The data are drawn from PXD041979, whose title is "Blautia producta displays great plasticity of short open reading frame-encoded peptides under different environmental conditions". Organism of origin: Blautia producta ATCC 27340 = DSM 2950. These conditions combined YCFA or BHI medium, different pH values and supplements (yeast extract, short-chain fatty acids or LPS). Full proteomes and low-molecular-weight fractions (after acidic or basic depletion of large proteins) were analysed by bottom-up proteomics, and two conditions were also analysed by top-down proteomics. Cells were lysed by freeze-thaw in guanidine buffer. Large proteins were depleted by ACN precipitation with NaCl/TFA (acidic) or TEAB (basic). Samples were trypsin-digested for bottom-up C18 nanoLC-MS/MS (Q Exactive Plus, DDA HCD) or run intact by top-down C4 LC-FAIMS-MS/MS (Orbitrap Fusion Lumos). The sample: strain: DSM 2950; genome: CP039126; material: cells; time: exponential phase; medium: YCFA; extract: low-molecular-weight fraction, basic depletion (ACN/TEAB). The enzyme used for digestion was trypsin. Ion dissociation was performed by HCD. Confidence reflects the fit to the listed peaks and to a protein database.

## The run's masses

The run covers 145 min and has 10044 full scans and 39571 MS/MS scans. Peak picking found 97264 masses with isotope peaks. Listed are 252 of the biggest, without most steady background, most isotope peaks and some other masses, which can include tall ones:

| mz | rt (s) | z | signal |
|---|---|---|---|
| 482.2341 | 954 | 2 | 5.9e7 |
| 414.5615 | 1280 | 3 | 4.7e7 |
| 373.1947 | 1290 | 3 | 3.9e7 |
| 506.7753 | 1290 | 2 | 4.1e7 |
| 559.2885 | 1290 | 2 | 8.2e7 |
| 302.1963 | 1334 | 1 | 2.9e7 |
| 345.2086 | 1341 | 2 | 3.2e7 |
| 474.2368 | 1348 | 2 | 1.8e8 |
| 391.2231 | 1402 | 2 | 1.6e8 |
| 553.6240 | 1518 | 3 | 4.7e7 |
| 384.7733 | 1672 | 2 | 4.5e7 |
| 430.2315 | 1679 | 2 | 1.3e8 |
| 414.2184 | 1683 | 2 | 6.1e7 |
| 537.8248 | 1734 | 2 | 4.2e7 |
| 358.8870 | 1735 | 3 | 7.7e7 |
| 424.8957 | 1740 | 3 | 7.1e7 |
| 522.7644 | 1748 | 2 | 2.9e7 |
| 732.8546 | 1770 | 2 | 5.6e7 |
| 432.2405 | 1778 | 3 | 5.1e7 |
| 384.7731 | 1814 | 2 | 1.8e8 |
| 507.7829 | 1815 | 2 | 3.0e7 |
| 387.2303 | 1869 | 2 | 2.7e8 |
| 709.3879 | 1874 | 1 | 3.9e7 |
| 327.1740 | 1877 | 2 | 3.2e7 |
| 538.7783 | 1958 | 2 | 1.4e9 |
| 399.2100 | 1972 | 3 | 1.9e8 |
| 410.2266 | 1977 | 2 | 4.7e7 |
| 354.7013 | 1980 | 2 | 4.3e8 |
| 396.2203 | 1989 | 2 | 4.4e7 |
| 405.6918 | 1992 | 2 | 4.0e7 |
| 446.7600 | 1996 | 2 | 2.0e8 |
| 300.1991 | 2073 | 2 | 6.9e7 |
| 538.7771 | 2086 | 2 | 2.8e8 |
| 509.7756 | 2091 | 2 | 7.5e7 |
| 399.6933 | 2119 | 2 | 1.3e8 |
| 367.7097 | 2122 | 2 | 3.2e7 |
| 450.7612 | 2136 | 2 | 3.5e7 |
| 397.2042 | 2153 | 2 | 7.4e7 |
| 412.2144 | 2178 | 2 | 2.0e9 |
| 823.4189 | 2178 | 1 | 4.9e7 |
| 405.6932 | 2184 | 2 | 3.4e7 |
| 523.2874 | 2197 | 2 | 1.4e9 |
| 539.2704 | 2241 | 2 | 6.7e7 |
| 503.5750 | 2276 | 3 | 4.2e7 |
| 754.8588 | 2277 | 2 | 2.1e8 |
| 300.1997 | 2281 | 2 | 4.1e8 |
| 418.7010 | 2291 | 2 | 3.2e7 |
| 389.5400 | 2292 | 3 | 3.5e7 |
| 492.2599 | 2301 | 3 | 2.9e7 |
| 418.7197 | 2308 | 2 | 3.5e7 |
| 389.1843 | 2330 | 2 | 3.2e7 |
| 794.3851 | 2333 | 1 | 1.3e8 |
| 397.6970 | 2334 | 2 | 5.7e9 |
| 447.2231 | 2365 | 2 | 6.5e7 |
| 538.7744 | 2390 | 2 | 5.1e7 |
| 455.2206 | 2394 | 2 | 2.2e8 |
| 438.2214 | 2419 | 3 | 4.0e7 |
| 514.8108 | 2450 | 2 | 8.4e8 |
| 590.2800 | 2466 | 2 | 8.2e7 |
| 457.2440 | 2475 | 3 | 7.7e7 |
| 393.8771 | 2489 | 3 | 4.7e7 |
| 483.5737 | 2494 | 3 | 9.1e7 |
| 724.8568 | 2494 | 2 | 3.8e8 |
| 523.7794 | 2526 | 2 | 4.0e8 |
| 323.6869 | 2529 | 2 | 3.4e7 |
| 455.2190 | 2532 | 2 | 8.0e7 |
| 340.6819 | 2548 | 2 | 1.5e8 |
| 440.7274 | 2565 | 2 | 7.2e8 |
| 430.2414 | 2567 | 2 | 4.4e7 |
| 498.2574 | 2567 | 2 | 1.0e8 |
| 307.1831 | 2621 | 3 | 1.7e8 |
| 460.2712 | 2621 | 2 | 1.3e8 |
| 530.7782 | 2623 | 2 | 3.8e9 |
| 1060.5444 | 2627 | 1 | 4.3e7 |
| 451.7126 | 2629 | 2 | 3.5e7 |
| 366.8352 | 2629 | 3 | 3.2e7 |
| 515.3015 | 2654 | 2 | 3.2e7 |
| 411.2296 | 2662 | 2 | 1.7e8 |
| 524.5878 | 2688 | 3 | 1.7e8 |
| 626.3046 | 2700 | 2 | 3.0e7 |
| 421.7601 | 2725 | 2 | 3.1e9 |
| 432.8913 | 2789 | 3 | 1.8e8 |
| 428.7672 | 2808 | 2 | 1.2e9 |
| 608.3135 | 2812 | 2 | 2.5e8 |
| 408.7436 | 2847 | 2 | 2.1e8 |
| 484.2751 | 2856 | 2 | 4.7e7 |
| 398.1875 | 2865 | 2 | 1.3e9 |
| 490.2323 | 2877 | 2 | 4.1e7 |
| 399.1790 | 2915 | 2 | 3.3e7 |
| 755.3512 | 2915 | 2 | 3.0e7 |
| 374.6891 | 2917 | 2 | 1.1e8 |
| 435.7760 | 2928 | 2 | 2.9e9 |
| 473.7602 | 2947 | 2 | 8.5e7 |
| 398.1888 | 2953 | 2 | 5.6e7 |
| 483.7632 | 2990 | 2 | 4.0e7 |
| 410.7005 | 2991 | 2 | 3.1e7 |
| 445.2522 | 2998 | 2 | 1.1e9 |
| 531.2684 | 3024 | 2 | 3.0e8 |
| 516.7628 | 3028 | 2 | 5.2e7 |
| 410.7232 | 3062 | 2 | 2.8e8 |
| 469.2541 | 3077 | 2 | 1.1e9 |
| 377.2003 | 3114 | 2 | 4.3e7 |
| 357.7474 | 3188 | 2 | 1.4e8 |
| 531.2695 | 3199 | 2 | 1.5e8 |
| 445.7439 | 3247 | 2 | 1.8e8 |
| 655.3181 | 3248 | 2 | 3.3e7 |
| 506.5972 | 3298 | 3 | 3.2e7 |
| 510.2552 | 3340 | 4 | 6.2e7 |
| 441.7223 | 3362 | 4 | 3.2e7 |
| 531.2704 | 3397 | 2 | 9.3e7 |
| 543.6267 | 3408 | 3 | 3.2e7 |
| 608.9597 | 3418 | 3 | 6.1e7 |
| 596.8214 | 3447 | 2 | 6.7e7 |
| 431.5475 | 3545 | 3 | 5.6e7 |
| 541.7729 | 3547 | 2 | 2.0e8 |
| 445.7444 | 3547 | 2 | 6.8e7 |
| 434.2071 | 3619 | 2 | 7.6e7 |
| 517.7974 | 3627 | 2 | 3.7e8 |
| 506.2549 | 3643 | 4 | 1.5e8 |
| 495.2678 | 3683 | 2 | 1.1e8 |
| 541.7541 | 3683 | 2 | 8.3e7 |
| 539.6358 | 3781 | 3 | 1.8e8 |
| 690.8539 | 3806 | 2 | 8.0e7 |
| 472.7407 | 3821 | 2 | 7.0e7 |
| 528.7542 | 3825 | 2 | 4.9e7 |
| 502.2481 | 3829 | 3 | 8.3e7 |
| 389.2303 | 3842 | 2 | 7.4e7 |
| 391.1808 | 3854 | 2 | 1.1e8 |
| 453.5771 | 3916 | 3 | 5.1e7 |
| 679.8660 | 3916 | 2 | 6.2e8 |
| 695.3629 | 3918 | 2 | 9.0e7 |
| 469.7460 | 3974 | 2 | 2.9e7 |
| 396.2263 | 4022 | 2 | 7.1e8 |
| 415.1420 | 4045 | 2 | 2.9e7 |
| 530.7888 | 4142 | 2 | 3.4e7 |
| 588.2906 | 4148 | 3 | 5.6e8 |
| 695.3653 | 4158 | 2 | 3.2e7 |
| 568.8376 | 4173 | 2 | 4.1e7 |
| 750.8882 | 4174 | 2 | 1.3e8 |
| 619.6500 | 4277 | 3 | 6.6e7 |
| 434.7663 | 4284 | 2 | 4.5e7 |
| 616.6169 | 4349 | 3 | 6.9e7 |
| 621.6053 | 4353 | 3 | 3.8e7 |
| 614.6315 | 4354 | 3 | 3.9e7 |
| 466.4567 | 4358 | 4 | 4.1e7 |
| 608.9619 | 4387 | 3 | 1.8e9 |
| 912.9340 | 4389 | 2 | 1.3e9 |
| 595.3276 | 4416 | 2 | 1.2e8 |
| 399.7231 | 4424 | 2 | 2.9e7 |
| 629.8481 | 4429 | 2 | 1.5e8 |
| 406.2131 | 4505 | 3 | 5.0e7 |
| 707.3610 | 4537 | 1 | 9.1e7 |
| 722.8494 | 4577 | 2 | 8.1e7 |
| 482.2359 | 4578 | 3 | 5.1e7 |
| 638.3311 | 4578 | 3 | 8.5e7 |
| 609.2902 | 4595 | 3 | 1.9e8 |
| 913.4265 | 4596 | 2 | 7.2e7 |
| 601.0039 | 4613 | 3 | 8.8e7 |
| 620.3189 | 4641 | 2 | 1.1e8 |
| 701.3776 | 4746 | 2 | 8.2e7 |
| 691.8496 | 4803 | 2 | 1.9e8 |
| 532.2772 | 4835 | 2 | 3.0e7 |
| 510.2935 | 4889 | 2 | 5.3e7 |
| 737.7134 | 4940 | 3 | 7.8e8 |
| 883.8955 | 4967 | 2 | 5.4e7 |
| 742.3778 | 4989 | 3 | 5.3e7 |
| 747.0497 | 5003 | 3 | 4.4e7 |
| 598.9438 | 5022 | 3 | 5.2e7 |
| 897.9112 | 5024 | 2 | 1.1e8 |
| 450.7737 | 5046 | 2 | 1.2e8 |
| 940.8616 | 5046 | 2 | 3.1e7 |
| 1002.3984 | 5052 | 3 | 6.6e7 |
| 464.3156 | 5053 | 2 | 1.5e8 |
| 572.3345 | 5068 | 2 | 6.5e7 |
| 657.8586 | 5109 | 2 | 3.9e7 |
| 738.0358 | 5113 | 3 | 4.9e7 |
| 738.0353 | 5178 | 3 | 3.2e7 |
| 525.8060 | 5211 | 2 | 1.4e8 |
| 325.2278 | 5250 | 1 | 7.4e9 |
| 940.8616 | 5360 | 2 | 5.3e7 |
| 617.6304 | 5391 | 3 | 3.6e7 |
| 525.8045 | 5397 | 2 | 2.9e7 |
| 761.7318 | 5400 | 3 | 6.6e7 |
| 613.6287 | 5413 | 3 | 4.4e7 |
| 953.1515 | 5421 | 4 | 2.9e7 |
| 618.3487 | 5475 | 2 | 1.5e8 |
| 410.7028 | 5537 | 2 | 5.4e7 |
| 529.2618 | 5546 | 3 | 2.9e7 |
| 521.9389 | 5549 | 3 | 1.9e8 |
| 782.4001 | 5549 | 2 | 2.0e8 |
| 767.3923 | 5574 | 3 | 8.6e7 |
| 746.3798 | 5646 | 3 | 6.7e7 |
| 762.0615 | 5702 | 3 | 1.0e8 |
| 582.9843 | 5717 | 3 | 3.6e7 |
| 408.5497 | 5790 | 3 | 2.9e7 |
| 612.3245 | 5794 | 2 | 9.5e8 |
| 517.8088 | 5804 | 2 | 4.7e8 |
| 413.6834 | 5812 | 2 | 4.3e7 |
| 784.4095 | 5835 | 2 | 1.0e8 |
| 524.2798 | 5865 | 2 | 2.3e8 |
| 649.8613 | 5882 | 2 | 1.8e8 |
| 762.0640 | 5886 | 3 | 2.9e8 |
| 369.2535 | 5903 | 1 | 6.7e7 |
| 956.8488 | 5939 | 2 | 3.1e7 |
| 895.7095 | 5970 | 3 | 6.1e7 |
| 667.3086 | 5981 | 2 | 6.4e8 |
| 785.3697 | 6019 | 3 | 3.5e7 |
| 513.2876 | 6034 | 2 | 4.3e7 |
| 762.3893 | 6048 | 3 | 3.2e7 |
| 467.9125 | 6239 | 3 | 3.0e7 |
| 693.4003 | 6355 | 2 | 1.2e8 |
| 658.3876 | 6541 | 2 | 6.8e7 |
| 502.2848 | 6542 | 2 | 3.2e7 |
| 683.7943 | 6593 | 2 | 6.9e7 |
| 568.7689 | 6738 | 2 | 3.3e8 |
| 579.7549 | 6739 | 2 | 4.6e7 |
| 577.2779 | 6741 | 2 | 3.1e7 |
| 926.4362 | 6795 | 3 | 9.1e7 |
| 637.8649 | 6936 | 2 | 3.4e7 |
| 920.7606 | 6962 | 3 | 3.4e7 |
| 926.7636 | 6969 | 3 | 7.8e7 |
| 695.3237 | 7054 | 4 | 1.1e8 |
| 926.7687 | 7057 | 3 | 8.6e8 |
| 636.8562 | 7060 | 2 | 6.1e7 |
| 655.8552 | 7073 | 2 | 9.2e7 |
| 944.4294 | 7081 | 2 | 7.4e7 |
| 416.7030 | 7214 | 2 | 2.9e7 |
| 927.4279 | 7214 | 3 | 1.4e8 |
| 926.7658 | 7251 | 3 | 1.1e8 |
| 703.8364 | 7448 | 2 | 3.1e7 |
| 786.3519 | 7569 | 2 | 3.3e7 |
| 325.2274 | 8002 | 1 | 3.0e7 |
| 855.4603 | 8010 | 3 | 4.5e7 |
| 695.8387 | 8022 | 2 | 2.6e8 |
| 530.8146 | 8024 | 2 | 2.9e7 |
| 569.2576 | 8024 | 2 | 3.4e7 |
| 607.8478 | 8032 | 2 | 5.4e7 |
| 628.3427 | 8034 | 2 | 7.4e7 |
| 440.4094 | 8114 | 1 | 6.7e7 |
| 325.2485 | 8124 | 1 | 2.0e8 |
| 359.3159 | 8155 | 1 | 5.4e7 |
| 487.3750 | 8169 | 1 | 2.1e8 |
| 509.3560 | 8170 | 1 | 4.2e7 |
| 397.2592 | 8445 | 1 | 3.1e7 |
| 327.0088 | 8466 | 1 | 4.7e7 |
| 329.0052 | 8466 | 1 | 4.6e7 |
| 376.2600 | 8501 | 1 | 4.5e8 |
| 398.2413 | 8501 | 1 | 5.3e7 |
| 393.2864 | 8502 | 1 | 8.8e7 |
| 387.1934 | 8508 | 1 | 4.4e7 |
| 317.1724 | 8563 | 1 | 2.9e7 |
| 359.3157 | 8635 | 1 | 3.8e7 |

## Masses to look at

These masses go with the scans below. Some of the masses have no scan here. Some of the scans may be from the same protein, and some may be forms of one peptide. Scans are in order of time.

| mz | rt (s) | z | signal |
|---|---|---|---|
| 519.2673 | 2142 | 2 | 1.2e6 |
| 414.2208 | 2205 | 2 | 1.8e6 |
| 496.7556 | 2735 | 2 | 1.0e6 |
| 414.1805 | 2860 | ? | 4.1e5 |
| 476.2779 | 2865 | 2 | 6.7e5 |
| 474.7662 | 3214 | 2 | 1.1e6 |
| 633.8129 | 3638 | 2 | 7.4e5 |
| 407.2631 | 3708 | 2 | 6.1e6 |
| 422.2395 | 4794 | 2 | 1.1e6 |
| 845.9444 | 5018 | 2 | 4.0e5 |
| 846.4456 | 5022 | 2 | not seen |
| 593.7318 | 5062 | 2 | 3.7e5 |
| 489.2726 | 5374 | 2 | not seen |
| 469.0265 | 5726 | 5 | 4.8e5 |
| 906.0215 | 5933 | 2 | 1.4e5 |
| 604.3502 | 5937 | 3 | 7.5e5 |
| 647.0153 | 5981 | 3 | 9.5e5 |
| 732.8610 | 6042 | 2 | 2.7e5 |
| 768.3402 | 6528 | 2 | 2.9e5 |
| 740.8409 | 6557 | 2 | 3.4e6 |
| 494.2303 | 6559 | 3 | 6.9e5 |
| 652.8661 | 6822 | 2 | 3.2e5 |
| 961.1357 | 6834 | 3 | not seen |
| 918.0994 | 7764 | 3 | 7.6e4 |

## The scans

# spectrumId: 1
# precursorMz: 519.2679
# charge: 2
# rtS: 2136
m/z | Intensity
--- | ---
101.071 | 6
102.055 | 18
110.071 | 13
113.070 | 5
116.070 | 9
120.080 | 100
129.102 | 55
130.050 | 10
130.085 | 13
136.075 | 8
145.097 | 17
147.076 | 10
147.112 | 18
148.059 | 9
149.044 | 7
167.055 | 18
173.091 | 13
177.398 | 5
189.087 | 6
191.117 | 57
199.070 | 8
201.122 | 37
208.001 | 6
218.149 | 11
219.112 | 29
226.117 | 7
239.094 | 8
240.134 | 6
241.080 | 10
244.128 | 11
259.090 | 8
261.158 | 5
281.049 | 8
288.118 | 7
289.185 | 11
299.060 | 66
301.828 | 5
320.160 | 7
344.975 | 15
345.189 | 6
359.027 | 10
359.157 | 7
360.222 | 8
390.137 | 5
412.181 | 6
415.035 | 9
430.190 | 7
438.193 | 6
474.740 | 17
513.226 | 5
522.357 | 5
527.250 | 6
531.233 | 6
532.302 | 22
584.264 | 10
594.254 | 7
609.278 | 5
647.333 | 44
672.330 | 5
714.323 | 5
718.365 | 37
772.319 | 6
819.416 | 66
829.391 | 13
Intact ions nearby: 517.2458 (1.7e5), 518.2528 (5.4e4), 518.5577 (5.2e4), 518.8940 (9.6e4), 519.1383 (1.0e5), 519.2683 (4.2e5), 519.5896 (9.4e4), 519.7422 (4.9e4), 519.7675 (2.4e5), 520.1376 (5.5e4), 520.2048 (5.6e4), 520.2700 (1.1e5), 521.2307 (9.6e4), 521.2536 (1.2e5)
Suggested sequence: AFTADATAAAK
Probability: 99%
Annotated peaks:
Imm-F	120.08
y_9	819.42
a_2	191.12
y_1-H2O	129.10
y_7	647.33
y_2-NH3	201.12
y_8	718.37
b_2	219.11
y_6	532.30
y_1	147.11
y_10-H2O²⁺	474.74
TA-CO internal	145.10
y_1-NH3	130.09
TA internal	173.09
ATA internal	244.13
y_2	218.15
y_3	289.19
y_4	360.22
TADA internal	359.16
TAD internal	288.12
b_3	320.16
ATA-H2O internal	226.12

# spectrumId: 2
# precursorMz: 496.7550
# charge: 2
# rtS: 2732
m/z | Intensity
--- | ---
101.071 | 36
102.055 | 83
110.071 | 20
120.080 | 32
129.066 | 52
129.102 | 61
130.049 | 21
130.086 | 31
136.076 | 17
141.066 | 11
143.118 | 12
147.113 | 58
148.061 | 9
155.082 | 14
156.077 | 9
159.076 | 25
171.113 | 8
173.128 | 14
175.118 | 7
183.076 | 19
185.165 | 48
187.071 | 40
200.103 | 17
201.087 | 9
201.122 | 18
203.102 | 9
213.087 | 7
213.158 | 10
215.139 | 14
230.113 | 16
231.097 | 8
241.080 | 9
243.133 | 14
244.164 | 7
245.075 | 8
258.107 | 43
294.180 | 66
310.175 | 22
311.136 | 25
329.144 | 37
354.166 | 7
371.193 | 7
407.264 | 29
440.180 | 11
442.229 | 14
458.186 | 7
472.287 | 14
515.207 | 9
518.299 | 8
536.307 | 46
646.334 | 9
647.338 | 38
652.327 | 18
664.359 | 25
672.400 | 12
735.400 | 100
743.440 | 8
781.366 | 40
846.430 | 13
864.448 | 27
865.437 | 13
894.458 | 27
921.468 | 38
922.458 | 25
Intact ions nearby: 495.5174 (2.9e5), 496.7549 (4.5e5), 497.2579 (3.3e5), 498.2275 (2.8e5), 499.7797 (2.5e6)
Suggested sequence: AGEAQEIFK
Probability: 99%
Annotated peaks:
y_6	735.40
Imm-E	102.06
y_2	294.18
y_1-H2O	129.10
y_1	147.11
b_2	129.07
y_4	536.31
b_3	258.11
GE internal	187.07
y_5-NH3	647.34
y_8	921.47
b_4	329.14
a_2	101.07
Imm-F	120.08
y_1-NH3	130.09
y_3	407.26
y_7	864.45
GE-CO internal	159.08
b_4-H2O	311.14
y_5	664.36
EA-H2O internal	183.08
AQ internal	200.10
a_3	230.11
EI internal	243.13
AQEI internal	442.23
EI-CO internal	215.14
y_7-H2O	846.43
b_5-NH3	440.18
EA internal	201.09
y_4-H2O	518.30
QEI internal	371.19
EAQE internal	458.19

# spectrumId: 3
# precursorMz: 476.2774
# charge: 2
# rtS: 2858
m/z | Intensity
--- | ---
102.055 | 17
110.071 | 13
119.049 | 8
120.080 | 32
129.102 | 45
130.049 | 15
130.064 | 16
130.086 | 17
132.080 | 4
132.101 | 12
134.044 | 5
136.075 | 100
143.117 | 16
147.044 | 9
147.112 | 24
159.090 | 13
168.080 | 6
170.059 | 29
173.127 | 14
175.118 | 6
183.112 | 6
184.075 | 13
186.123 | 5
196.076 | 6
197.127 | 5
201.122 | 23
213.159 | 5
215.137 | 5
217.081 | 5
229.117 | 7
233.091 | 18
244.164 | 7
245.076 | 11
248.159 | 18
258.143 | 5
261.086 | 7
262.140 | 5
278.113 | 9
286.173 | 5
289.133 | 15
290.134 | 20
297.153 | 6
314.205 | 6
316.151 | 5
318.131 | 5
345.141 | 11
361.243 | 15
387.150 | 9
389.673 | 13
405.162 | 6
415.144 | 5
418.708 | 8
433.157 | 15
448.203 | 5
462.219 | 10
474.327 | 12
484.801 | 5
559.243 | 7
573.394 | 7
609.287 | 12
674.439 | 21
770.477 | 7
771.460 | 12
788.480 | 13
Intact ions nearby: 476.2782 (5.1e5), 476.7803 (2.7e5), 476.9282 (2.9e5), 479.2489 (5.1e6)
Suggested sequence: YNTVILTK
Probability: 99%
Annotated peaks:
Imm-Y	136.08
y_1-H2O	129.10
y_1	147.11
y_6	674.44
y_2	248.16
y_1-NH3	130.09
y_3	361.24
y_7	788.48
y_4	474.33
y_7-NH3	771.46
b_2	278.11
y_5	573.39
y_7-H2O	770.48
b_2-NH3	261.09
TVI internal	314.21

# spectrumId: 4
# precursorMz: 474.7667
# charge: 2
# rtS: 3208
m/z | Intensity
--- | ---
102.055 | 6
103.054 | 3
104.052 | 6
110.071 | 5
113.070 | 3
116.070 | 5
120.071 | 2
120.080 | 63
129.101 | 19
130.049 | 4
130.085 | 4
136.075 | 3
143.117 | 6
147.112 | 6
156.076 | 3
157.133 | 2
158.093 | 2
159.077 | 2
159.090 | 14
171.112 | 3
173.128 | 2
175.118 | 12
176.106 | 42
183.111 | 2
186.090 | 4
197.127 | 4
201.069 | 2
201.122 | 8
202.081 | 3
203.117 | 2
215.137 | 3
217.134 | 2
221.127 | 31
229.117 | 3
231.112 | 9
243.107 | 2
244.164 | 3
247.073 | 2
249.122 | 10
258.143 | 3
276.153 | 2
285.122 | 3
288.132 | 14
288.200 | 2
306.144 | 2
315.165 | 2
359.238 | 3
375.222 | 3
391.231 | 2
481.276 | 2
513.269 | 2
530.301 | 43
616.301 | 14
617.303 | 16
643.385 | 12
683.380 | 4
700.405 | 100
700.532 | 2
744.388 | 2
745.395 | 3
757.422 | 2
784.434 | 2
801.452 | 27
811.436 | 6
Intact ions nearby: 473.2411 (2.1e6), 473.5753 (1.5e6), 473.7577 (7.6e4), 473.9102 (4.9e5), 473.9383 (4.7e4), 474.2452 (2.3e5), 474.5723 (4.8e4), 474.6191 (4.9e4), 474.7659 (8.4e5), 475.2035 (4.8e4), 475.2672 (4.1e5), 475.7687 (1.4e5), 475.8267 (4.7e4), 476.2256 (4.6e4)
Suggested sequence: FTGLGNAIR
Probability: 99%
Annotated peaks:
y_7	700.41
Imm-F	120.08
y_5	530.30
a_2	221.13
y_8	801.45
b_3-H2O	288.13
y_1	175.12
y_6	643.39
b_2	249.12
b_2-H2O	231.11
GL-CO internal	143.12
y_7-NH3	683.38
y_3	359.24
GL internal	171.11
y_1-NH3	158.09
GNA internal	243.11
y_2	288.20
y_8-NH3	784.43
b_3	306.14
TG internal	159.08

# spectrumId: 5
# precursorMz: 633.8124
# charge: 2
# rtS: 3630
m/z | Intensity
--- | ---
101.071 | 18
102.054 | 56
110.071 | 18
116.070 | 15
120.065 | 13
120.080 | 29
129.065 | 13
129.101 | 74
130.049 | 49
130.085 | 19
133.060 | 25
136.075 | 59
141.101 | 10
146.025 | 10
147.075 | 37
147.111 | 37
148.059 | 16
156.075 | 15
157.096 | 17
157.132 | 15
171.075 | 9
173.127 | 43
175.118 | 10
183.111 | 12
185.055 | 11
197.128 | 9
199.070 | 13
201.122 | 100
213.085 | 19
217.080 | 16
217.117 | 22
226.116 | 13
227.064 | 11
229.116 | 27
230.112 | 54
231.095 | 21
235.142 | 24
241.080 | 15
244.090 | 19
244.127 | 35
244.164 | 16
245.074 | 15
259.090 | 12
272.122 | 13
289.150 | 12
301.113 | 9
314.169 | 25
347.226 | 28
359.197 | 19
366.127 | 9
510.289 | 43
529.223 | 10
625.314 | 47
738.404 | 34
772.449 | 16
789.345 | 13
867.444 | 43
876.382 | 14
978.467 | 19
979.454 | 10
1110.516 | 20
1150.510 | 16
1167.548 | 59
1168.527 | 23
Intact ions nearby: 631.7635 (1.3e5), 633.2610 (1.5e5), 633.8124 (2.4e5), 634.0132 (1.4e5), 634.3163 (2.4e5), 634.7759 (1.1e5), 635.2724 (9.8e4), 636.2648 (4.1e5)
Suggested sequence: VGDQEIDYSLK
Probability: 99%
Annotated peaks:
a_2	129.10
Imm-Y	136.08
y_10	1167.55
Imm-E	102.05
y_5	625.31
y_4	510.29
y_7	867.44
y_1	147.11
a_3	244.13
y_6	738.40
y_3	347.23
y_9	1110.52
y_1-NH3	130.09
y_8-NH3	978.47
Imm-Q	101.07
b_2	157.10
y_10-NH3	1150.51
b_3	272.12
b_5	529.22
DYS internal	366.13
GDQ internal	301.11

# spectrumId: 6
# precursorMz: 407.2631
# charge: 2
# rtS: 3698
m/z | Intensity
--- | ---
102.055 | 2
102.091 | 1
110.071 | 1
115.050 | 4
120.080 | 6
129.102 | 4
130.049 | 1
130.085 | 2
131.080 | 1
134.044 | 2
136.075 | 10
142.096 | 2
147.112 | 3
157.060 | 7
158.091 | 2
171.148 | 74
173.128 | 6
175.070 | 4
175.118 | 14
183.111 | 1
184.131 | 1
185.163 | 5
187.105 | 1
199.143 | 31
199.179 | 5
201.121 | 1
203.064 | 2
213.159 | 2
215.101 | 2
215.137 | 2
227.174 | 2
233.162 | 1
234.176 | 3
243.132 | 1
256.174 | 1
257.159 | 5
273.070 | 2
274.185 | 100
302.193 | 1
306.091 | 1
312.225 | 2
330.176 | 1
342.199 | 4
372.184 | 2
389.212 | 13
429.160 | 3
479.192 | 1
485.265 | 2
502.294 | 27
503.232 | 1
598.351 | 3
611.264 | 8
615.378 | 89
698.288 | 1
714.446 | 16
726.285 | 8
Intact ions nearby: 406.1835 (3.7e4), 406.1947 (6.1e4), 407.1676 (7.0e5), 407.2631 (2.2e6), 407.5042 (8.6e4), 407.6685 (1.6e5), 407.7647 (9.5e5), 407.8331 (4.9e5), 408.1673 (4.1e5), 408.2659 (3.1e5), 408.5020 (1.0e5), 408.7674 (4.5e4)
Suggested sequence: VVILDVR
Probability: 99%
Annotated peaks:
y_2	274.19
y_5	615.38
a_2	171.15
b_2	199.14
y_4	502.29
y_6	714.45
y_1	175.12
y_3	389.21
IL-CO internal	199.18
VI-CO internal	185.16
y_2-NH3	257.16
ILD internal	342.20
y_5-NH3	598.35
y_3-NH3	372.18
y_1-NH3	158.09
IL internal	227.17
b_3	312.23
VI internal	213.16
y_4-NH3	485.27
DV internal	215.10
DV-CO internal	187.11
y_2-H2O	256.17

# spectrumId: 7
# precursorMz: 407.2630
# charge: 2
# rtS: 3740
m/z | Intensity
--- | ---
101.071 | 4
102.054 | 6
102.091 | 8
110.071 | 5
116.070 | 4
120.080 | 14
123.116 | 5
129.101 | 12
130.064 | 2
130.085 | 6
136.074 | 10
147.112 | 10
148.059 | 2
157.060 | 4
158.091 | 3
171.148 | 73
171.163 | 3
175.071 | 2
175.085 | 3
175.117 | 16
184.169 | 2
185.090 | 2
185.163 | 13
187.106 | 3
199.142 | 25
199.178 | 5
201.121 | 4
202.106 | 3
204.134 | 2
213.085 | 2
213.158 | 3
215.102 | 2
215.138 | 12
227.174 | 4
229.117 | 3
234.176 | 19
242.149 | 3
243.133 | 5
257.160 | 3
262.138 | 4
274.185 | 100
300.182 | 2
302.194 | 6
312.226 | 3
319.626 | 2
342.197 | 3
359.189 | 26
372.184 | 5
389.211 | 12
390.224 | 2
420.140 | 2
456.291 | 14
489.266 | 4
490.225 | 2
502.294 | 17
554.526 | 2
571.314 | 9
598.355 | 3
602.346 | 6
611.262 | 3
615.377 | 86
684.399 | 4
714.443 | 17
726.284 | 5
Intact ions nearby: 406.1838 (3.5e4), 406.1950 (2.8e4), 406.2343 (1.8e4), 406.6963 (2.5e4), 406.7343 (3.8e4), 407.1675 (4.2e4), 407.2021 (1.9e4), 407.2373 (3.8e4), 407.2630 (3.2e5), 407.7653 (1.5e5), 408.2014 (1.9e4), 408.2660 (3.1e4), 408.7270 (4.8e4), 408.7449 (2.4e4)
The same precursor as scan 6. Shared peaks include scan 6's b_2, b_3, y_1, y_2, y_3, y_4, y_5 and y_6.
Suggested sequence: VVILDVR
Probability: 99%
Annotated peaks:
y_2	274.19
y_5	615.38
a_2	171.15
b_2	199.14
y_6	714.44
y_4	502.29
y_1	175.12
VI-CO internal	185.16
y_3	389.21
y_3-NH3	372.18
IL-CO internal	199.18
IL internal	227.17
LD-CO internal	201.12
y_2-NH3	257.16
y_5-NH3	598.36
VI internal	213.16
y_1-NH3	158.09
ILD internal	342.20
LD internal	229.12
DV-CO internal	187.11
b_3	312.23
DV internal	215.10

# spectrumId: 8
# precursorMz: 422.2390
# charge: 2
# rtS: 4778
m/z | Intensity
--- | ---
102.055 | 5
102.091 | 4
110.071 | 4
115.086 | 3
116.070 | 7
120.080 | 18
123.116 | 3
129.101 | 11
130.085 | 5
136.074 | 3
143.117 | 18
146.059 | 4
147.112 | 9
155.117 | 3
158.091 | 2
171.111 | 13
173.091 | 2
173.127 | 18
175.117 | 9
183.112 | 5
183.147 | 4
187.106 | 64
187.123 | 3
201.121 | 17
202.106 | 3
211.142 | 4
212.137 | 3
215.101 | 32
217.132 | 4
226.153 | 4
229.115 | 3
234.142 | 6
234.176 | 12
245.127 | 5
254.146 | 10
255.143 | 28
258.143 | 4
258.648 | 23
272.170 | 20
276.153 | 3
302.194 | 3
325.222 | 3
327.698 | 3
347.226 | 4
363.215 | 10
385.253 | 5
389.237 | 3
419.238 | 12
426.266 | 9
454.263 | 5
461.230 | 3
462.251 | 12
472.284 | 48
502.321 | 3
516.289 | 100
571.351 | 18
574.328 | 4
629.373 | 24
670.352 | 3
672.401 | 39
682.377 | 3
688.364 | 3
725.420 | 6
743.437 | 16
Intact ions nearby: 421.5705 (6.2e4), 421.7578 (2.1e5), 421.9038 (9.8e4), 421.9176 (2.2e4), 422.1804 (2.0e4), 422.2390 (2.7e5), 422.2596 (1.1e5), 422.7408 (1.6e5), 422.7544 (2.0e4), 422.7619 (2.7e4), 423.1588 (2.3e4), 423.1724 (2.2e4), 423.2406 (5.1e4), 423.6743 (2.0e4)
Suggested sequence: DVLPFPR
Probability: 99%
Annotated peaks:
y_4	516.29
a_2	187.11
b_2	215.10
y_2-NH3	255.14
y_5	629.37
y_4²⁺	258.65
y_2	272.17
Imm-F	120.08
y_3	419.24
y_1	175.12
PF internal	245.13
LP internal	211.14
PF-CO internal	217.13
LP-CO internal	183.15
y_1-NH3	158.09

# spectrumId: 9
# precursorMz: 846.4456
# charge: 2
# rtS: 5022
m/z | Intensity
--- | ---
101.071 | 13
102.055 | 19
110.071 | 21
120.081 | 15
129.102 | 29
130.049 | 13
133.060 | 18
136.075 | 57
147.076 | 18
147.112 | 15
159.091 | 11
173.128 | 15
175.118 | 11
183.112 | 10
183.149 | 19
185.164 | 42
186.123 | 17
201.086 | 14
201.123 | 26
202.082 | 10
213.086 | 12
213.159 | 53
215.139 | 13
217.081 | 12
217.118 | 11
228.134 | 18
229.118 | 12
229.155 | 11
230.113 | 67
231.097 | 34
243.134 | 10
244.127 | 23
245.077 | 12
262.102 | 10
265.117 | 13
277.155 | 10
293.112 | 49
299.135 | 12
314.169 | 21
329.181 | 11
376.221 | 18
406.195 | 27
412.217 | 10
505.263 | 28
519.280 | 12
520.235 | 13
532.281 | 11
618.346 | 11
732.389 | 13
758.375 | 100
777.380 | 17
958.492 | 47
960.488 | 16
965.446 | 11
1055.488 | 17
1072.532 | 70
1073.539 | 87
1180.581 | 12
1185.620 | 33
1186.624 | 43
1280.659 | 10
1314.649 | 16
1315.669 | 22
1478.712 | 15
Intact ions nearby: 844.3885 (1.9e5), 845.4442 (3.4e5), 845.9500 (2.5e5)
Suggested sequence: VLYELNISPESAAGAR at M+2
Probability: 99%
Annotated peaks:
y_8	758.38
y_11+i	1073.54
y_11	1072.53
SAA internal	230.11
Imm-Y	136.08
b_2	213.16
y_10	958.49
y_12+i	1186.62
a_2	185.16
y_12	1185.62
b_4	505.26
LYE internal	406.20
Imm-E	102.06
b_3	376.22
y_13	1314.65
YELN internal	520.24
b_6	732.39
LYEL internal	519.28
y_6	532.28
y_1	175.12
b_5	618.35
NISP internal	412.22

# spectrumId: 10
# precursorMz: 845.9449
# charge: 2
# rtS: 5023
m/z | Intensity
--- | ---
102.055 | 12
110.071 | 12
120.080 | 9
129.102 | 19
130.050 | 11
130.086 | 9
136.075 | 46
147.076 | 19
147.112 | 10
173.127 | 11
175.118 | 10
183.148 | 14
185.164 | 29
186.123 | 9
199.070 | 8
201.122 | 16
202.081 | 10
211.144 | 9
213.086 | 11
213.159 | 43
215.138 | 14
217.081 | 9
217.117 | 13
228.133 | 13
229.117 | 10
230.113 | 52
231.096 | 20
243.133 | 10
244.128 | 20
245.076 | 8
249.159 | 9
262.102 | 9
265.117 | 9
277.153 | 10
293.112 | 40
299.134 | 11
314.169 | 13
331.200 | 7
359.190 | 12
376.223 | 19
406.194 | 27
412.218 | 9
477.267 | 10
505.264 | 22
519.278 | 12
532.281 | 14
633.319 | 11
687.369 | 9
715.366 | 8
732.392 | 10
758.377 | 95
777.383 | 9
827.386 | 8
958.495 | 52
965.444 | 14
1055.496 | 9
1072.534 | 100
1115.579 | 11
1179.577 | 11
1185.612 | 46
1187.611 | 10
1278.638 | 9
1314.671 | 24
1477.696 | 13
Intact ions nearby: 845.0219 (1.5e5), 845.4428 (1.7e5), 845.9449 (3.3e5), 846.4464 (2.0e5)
Suggested sequence: VLYELNISPESAAGAR at M+1
Probability: 99%
Annotated peaks:
y_11	1072.53
y_8	758.38
y_10	958.50
SAA internal	230.11
Imm-Y	136.08
y_12	1185.61
b_2	213.16
YE internal	293.11
a_2	185.16
LYE internal	406.19
y_13	1314.67
b_4	505.26
b_3	376.22
IS internal	201.12
y_6	532.28
EL-CO internal	215.14
LN internal	228.13
Imm-E	102.06
LYEL internal	519.28
IS-CO internal	173.13
EL internal	243.13
b_6	732.39
LY internal	277.15
a_4	477.27
y_1	175.12
NISP internal	412.22
y_11-NH3	1055.50
LY-CO internal	249.16
ES internal	217.08
YE-CO internal	265.12
b_6-NH3	715.37
ES-H2O internal	199.07

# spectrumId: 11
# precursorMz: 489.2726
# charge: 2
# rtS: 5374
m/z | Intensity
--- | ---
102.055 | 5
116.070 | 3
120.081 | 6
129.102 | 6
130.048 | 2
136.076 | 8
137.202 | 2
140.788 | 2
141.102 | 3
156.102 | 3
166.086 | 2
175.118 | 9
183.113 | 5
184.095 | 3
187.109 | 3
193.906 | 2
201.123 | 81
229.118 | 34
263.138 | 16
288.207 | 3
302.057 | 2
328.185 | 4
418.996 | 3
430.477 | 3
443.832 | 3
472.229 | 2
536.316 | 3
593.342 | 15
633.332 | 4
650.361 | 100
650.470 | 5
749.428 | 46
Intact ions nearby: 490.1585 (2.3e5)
Suggested sequence: DLVGGFTLR
Probability: 99%
Annotated peaks:
y_6	650.36
a_2	201.12
y_7	749.43
b_2	229.12
y_5	593.34
y_1	175.12
Imm-F	120.08
y_6-NH3	633.33
b_3	328.19
y_4	536.32

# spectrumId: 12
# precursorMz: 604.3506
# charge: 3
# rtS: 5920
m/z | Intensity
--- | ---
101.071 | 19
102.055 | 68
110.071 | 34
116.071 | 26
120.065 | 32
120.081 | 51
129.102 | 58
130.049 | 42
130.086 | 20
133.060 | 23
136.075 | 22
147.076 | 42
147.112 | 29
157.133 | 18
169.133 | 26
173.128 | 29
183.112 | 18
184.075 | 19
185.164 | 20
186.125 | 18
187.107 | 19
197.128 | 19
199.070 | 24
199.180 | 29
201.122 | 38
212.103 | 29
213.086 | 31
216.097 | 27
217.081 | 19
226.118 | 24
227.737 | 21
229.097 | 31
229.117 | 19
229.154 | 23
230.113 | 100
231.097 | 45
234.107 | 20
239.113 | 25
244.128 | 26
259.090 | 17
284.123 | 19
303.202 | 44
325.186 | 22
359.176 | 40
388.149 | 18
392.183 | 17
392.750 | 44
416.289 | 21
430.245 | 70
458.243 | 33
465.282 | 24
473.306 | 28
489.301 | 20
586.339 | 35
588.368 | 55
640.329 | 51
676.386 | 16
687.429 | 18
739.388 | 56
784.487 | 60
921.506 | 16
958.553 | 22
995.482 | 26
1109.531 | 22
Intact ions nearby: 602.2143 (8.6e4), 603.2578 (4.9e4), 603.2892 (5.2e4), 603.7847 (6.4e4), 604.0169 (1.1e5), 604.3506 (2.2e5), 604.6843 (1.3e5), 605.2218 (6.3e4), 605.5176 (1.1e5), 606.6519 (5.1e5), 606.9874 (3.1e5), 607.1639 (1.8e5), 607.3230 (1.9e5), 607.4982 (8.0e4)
Suggested sequence: VPQVSEVLSSPVVSLAAK at M+1
Probability: 99%
Annotated peaks:
Imm-E	102.06
y_8	784.49
y_1-H2O	129.10
b_7	739.39
y_6	588.37
b_6	640.33
y_8²⁺	392.75
y_2-NH3	201.12
y_1	147.11
a_2	169.13
y_10	958.55
b_3	325.19
y_1-NH3	130.09
y_5	489.30
Imm-Q	101.07
b_2	197.13
y_7	687.43
b_9-H2O	921.51

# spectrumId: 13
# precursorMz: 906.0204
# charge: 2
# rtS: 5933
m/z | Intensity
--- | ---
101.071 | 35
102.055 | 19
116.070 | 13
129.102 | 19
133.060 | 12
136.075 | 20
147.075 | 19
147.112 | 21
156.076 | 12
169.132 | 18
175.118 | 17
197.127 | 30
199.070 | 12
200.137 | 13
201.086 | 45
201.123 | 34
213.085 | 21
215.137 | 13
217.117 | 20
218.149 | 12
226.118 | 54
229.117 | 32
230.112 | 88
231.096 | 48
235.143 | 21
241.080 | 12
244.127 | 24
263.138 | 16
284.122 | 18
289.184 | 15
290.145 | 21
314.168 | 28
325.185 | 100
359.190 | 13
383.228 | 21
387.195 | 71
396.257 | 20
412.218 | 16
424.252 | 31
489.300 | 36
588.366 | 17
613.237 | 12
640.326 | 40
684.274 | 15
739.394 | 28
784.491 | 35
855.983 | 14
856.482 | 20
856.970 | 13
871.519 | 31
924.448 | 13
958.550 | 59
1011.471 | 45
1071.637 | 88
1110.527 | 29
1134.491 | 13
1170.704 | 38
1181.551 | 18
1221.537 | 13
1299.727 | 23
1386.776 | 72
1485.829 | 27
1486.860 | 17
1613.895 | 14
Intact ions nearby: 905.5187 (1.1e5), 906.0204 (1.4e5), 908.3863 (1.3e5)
Suggested sequence: VPQVSEVLSSPVVSLAAK at M+1
Probability: 99%
Annotated peaks:
b_3	325.19
y_11	1071.64
y_14	1386.78
y_10	958.55
PQ internal	226.12
b_6	640.33
y_12	1170.70
y_5	489.30
y_8	784.49
Imm-Q	101.07
y_2-NH3	201.12
EV internal	229.12
y_9	871.52
b_4	424.25
b_2	197.13
b_7	739.39
y_15	1485.83
y_1	147.11
SPVV internal	383.23
a_4	396.26
y_17²⁺+i	856.48
y_1-H2O	129.10
Imm-E	102.06
a_2	169.13
y_6	588.37
PQVS internal	412.22
y_3	289.18
y_17²⁺	855.98
y_16	1613.90
y_2-H2O	200.14
y_2	218.15

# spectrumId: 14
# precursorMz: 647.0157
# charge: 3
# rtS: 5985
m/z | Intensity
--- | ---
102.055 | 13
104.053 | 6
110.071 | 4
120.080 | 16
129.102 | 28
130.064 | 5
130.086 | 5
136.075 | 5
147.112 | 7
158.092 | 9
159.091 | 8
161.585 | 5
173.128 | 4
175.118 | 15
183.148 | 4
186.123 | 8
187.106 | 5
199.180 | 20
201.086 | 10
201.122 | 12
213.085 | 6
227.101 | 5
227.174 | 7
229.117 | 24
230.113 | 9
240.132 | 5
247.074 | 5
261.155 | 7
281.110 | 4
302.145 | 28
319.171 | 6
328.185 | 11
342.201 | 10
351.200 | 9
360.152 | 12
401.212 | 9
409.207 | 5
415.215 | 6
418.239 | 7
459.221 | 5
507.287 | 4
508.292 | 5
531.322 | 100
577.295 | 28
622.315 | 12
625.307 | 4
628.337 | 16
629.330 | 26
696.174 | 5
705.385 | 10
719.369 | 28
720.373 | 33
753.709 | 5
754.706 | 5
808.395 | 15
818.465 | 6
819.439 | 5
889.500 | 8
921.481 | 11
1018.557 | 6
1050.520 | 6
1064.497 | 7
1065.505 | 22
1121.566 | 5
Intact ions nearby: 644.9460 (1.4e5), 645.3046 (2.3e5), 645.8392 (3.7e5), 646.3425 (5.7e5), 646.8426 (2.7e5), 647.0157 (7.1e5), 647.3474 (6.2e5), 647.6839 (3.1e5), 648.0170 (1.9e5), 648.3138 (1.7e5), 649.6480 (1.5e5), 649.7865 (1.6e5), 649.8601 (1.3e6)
Suggested sequence: PPLQGEWLEALKPEFGK
Probability: 99%
Annotated peaks:
y_5	577.30
y_1-H2O	129.10
Imm-F	120.08
b_7	808.40
Imm-E	102.06
b_6	622.32
b_8	921.48
y_6	705.39
y_3	351.20
y_8	889.50
y_2-H2O	186.12
Imm-W	159.09
y_1	147.11
b_4-H2O	418.24
y_9	1018.56
b_9	1050.52
y_7	818.47
y_1-NH3	130.09
b_10	1121.57
y_2-NH3	187.11
Probably mixed in: ILDMVPDFVNK, charge 2, m/z 645.84; its peaks: b_2 227.17, y_2 261.16, b_3 342.20, y_4 507.29, y_6 719.37, y_9 1064.50

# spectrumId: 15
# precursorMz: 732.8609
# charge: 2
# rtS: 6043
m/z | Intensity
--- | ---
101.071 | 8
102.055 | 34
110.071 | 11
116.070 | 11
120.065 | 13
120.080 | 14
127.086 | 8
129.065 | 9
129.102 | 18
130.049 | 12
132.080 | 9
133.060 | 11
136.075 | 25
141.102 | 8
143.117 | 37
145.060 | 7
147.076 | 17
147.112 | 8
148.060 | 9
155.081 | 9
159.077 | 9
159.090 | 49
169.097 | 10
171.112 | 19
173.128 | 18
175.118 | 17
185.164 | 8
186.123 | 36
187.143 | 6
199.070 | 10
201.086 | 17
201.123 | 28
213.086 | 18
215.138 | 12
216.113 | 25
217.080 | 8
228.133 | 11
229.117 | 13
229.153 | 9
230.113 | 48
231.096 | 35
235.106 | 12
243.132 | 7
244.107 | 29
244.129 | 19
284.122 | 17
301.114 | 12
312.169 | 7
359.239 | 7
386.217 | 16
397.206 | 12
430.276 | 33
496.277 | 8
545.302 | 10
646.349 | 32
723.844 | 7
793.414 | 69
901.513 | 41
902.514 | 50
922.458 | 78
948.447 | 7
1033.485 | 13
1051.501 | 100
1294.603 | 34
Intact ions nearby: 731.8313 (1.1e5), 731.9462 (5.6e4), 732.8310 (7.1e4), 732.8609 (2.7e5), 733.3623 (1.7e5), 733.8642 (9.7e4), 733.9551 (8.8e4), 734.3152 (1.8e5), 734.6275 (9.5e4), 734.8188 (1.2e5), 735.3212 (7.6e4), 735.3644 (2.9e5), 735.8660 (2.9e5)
Suggested sequence: GIGWEEFTDAAIR
Probability: 99%
Annotated peaks:
y_9	1051.50
y_8	922.46
y_7	793.41
Imm-W	159.09
a_2	143.12
Imm-E	102.06
y_11	1294.60
y_4	430.28
y_6	646.35
GW internal	244.11
GW-CO internal	216.11
b_2	171.11
y_1	175.12
Imm-F	120.08
y_9-H2O	1033.49
b_3	228.13
y_5	545.30
TD-H2O internal	199.07
TD internal	217.08
prec-H2O²⁺	723.84
y_3	359.24

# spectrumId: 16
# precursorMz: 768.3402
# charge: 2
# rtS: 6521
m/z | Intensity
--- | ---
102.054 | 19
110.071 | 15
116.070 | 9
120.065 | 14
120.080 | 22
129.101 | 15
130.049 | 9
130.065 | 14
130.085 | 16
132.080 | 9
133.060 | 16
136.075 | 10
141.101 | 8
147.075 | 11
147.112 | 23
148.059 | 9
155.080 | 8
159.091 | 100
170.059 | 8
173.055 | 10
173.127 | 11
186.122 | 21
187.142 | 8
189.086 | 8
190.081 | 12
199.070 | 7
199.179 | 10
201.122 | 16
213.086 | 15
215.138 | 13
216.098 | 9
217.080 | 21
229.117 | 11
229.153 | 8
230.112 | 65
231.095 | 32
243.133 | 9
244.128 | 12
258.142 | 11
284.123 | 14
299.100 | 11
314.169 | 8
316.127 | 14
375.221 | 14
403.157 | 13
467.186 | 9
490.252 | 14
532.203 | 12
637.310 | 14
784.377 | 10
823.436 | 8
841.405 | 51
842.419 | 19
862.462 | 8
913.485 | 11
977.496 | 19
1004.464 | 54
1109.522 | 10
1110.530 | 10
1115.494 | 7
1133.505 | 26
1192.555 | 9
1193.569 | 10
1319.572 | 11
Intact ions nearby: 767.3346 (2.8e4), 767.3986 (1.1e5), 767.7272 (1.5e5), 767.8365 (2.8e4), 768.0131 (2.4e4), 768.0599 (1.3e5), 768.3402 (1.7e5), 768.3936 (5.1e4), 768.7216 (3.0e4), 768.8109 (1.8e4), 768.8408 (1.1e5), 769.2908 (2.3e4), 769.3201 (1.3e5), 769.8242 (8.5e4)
Suggested sequence: TDWEYGFFDVEK
Probability: 99%
Annotated peaks:
Imm-W	159.09
y_8	1004.46
y_7	841.41
y_9	1133.51
y_1	147.11
Imm-F	120.08
b_2	217.08
Imm-E	102.05
y_1-NH3	130.09
VE-CO internal	201.12
y_1-H2O	129.10
WE internal	316.13
y_4	490.25
y_3	375.22
y_5	637.31
b_3	403.16
b_4	532.20
VE internal	229.12
y_2-H2O	258.14
y_10	1319.57
y_6	784.38
Imm-Y	136.08
GFFD internal	467.19
a_2	189.09
y_9-H2O	1115.49
b_2-H2O	199.07

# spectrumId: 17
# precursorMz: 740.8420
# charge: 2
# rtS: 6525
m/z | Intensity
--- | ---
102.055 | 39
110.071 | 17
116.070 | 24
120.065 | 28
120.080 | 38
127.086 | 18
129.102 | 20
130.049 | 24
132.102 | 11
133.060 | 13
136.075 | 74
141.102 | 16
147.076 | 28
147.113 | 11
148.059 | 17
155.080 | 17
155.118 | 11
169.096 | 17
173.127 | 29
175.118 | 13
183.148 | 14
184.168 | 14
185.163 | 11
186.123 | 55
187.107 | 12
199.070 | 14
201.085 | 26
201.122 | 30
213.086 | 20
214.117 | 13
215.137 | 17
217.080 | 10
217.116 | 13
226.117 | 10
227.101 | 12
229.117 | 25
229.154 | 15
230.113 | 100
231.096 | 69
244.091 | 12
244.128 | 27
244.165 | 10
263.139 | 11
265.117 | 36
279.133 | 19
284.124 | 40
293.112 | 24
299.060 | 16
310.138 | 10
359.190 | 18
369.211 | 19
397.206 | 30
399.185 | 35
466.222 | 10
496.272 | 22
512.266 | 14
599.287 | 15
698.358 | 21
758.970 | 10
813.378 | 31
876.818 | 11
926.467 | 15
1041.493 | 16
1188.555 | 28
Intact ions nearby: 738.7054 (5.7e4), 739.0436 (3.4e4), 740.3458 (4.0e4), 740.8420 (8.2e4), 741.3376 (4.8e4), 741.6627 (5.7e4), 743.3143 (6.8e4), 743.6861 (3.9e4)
Suggested sequence: YEFDIDVFYNR
Probability: 99%
Annotated peaks:
Imm-Y	136.08
Imm-E	102.06
Imm-F	120.08
a_2	265.12
y_6	813.38
y_9	1188.56
b_2	293.11
y_5	698.36
y_8	1041.49
y_4	599.29
y_7	926.47
y_1	175.12

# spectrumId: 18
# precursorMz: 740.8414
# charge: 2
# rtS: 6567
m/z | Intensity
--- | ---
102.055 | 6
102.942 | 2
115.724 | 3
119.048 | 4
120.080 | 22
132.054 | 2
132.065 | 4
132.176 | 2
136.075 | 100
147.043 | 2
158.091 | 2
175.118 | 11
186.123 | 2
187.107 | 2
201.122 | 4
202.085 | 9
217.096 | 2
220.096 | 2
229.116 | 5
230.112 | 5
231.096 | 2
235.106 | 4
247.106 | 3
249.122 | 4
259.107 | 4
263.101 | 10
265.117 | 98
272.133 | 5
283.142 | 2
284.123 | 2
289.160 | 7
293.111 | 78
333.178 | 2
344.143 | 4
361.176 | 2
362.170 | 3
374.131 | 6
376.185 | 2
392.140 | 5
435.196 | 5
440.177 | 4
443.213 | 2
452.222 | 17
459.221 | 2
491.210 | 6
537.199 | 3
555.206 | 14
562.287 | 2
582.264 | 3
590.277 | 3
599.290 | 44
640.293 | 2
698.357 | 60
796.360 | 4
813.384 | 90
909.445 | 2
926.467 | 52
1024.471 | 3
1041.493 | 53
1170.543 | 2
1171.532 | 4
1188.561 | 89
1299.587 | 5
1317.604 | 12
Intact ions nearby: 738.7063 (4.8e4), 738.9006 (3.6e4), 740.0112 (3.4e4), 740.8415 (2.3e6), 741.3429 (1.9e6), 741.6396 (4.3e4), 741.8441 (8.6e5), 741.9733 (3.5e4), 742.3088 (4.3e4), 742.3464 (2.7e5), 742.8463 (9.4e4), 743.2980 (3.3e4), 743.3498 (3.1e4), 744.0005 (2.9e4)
The same precursor as scan 17. Recurring here: that scan's b_2, y_1, y_4, y_5, y_6, y_7, y_8 and y_9.
Suggested sequence: YEFDIDVFYNR
Probability: 99%
Annotated peaks:
Imm-Y	136.08
a_2	265.12
y_6	813.38
y_9	1188.56
b_2	293.11
y_5	698.36
y_8	1041.49
y_7	926.47
y_4	599.29
Imm-F	120.08
y_3	452.22
b_4	555.21
y_10	1317.60
y_1	175.12
FD internal	263.10
y_2	289.16
FDID internal	491.21
EFD-H2O internal	374.13
Imm-E	102.06
y_3-NH3	435.20
y_10-H2O	1299.59
EFD internal	392.14
DI internal	229.12
y_2-NH3	272.13
y_6-NH3	796.36
FD-CO internal	235.11
y_9-NH3	1171.53
DID internal	344.14
b_3	440.18
DI-CO internal	201.12
y_4-NH3	582.26
DVF internal	362.17
y_8-NH3	1024.47
b_4-H2O	537.20
y_9-H2O	1170.54
FDI internal	376.19
DIDV internal	443.21
y_7-NH3	909.45
y_1-NH3	158.09

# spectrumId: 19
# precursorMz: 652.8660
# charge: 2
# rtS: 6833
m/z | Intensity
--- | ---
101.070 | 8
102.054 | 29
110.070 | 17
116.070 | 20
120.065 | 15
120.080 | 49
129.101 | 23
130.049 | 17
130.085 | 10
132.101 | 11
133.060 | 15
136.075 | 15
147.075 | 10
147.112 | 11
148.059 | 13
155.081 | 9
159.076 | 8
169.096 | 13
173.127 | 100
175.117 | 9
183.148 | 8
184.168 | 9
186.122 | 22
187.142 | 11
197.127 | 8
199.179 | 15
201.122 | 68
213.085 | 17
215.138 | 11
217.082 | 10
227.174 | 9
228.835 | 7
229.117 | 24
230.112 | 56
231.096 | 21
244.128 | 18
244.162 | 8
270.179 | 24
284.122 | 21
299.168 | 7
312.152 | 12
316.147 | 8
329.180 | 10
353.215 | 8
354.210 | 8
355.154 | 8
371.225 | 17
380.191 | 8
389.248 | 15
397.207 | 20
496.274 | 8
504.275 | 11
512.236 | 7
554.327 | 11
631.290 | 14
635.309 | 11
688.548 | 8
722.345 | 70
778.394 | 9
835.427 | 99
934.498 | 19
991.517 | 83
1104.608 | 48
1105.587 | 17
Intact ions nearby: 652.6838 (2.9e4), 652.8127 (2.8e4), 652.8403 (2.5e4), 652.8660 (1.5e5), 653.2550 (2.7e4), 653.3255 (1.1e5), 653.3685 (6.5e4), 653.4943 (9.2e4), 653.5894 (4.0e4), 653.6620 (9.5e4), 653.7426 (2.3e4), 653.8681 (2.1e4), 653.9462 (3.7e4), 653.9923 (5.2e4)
Suggested sequence: SILGVLSMDLTR
Probability: 99%
Annotated peaks:
a_2	173.13
y_7	835.43
y_9	991.52
y_6	722.35
b_2	201.12
y_10	1104.61
LGV internal	270.18
DL internal	229.12
y_8	934.50
b_4	371.23
IL-CO internal	199.18
y_3	389.25
LT internal	215.14
LT-CO internal	187.14
y_4	504.28
y_5	635.31
IL internal	227.17
y_1	175.12
LT-H2O internal	197.13
b_4-H2O	353.22

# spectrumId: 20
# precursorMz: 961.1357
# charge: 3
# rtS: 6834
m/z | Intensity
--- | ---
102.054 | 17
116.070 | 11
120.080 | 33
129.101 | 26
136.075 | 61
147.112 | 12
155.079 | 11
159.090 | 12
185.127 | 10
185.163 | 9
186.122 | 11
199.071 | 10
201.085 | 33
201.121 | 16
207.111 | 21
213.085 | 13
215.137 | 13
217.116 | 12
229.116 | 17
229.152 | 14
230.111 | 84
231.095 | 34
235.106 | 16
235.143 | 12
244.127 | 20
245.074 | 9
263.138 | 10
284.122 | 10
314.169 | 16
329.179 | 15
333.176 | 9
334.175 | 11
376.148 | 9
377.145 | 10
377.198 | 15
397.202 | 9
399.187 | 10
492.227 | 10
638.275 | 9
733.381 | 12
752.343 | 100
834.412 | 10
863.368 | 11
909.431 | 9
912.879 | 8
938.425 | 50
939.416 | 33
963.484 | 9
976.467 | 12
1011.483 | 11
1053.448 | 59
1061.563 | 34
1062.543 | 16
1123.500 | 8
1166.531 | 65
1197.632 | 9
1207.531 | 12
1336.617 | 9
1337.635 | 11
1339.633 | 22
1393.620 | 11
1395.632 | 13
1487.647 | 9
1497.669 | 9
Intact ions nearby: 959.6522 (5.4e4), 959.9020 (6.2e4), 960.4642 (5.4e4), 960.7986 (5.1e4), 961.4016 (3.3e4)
Suggested sequence: KLAEAGYTQVYDFGGIIDWPYDTEK at M+2
Probability: 90%
Annotated peaks:
y_6	752.34
TQ internal	230.11
y_9	1166.53
Imm-Y	136.08
y_8	1053.45
y_7	938.43
TE internal	231.10
b_10	1061.56
AE internal	201.09
Imm-F	120.08
y_1-H2O	129.10
b_12	1339.63
Imm-E	102.05
ID internal	229.12
ID-CO internal	201.12
LAE internal	314.17
TQV internal	329.18
y_3	377.20
TE-H2O internal	213.09
b_7	733.38
y_1	147.11
Imm-W	159.09
VY-CO internal	235.14
y_4	492.23
LA internal	185.13
DFGG internal	377.15
VY internal	263.14
PYD internal	376.15
y_11	1336.62

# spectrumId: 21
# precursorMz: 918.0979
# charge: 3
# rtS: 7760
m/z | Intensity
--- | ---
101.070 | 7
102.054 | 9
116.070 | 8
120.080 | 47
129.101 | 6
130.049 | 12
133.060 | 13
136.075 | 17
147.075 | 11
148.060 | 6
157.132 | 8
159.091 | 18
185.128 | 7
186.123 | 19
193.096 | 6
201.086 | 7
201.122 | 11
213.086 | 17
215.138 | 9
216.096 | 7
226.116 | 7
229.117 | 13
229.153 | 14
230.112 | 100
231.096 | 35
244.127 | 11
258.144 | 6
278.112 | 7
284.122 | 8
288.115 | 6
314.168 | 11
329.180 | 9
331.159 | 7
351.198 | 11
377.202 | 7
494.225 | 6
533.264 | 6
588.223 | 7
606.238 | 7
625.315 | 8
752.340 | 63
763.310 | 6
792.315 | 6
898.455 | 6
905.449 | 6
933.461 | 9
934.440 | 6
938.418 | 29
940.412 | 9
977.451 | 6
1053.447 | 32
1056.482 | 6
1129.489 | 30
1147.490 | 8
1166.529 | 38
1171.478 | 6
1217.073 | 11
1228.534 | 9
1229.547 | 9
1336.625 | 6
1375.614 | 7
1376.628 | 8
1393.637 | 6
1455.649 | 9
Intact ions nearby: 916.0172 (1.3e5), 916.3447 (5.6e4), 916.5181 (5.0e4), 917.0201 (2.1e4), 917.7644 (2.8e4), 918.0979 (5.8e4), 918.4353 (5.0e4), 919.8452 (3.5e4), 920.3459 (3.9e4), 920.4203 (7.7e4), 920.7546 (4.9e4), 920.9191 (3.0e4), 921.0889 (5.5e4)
Suggested sequence: LAEAGYTQVYDFGGIIDWPYDTEK at M+1
Probability: 90%
Annotated peaks:
y_6	752.34
Imm-F	120.08
y_9	1166.53
y_8	1053.45
y_7	938.42
Imm-W	159.09
Imm-Y	136.08
b_3	314.17
b_9	933.46
TQV internal	329.18
Imm-E	102.05
a_2	157.13
y_12-NH3	1376.63
y_3	377.20
Imm-Q	101.07
PYDTE internal	606.24
b_2	185.13
y_2-H2O	258.14
y_1-H2O	129.10
y_11	1336.63

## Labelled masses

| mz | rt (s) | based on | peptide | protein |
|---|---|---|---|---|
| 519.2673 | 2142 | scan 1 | AFTADATAAAK | Phage tail protein (A0ABX6JFA8) |
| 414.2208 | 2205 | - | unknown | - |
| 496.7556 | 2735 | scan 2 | AGEAQEIFK | atpH |
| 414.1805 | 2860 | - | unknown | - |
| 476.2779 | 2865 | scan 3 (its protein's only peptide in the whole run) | YNTVILTK | rplD (rests on one peptide) |
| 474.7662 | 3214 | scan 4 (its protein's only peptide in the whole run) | FTGLGNAIR | DUF4315 family protein (A0ABX6J6A2) (rests on one peptide) |
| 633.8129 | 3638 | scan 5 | VGDQEIDYSLK | atpH |
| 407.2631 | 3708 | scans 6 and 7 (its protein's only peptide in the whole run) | VVILDVR | Rhodanese-like domain-containing protein (A0ABX6JAD7) (rests on one peptide) |
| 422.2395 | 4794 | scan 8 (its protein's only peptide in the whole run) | DVLPFPR | asnS (rests on one peptide) |
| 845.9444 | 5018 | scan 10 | VLYELNISPESAAGAR at M+1 | atpH |
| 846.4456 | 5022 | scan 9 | VLYELNISPESAAGAR at M+2 | atpH |
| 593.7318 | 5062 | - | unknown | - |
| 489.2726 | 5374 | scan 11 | DLVGGFTLR | atpH |
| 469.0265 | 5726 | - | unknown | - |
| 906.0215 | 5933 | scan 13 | VPQVSEVLSSPVVSLAAK at M+1 | atpH |
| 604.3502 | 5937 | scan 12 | VPQVSEVLSSPVVSLAAK at M+1 | atpH |
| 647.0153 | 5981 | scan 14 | PPLQGEWLEALKPEFGK | ung |
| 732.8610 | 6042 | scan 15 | GIGWEEFTDAAIR | ung |
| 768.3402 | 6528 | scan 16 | TDWEYGFFDVEK | Phage tail protein (A0ABX6JFA8) |
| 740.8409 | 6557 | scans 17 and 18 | YEFDIDVFYNR | HPr family phosphocarrier protein (A0ABX6JD48) |
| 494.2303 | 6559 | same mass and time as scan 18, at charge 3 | YEFDIDVFYNR | HPr family phosphocarrier protein (A0ABX6JD48) |
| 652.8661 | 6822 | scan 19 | SILGVLSMDLTR | HPr family phosphocarrier protein (A0ABX6JD48) |
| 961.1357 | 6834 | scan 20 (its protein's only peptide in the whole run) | KLAEAGYTQVYDFGGIIDWPYDTEK at M+2 | Rhodanese-like domain-containing protein (A0ABX6JAD7) (rests on one peptide) |
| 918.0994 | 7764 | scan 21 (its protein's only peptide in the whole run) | LAEAGYTQVYDFGGIIDWPYDTEK at M+1 | Rhodanese-like domain-containing protein (A0ABX6JAD7) (rests on one peptide) |

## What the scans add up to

- Scans 1 and 16: 2 peptides of Phage tail protein (GXM18_27470, A0ABX6JFA8). These scans cover residues 154-165 and 167-177 of its 184 residues.
- Scans 2, 5, 9, 10, 11, 12 and 13: 5 peptides of ATP synthase subunit delta (atpH, A0ABX6JGH4). These scans cover residues 11-26, 32-49, 74-82 and 135-154 of its 167 residues.
- Scans 6, 7, 20 and 21: 3 peptides of Rhodanese-like domain-containing protein (GXM18_09720, A0ABX6JAD7). These scans cover residues 63-69 and 121-145 of its 145 residues.
- Scans 14 and 15: 2 peptides of Uracil-DNA glycosylase (ung, A0ABX6JJM1). These scans cover residues 2-18 and 137-149 of its 224 residues.
- Scans 17, 18 and 19: 2 peptides of HPr family phosphocarrier protein (GXM18_23020, A0ABX6JD48). These scans cover residues 24-34 and 41-52 of its 75 residues.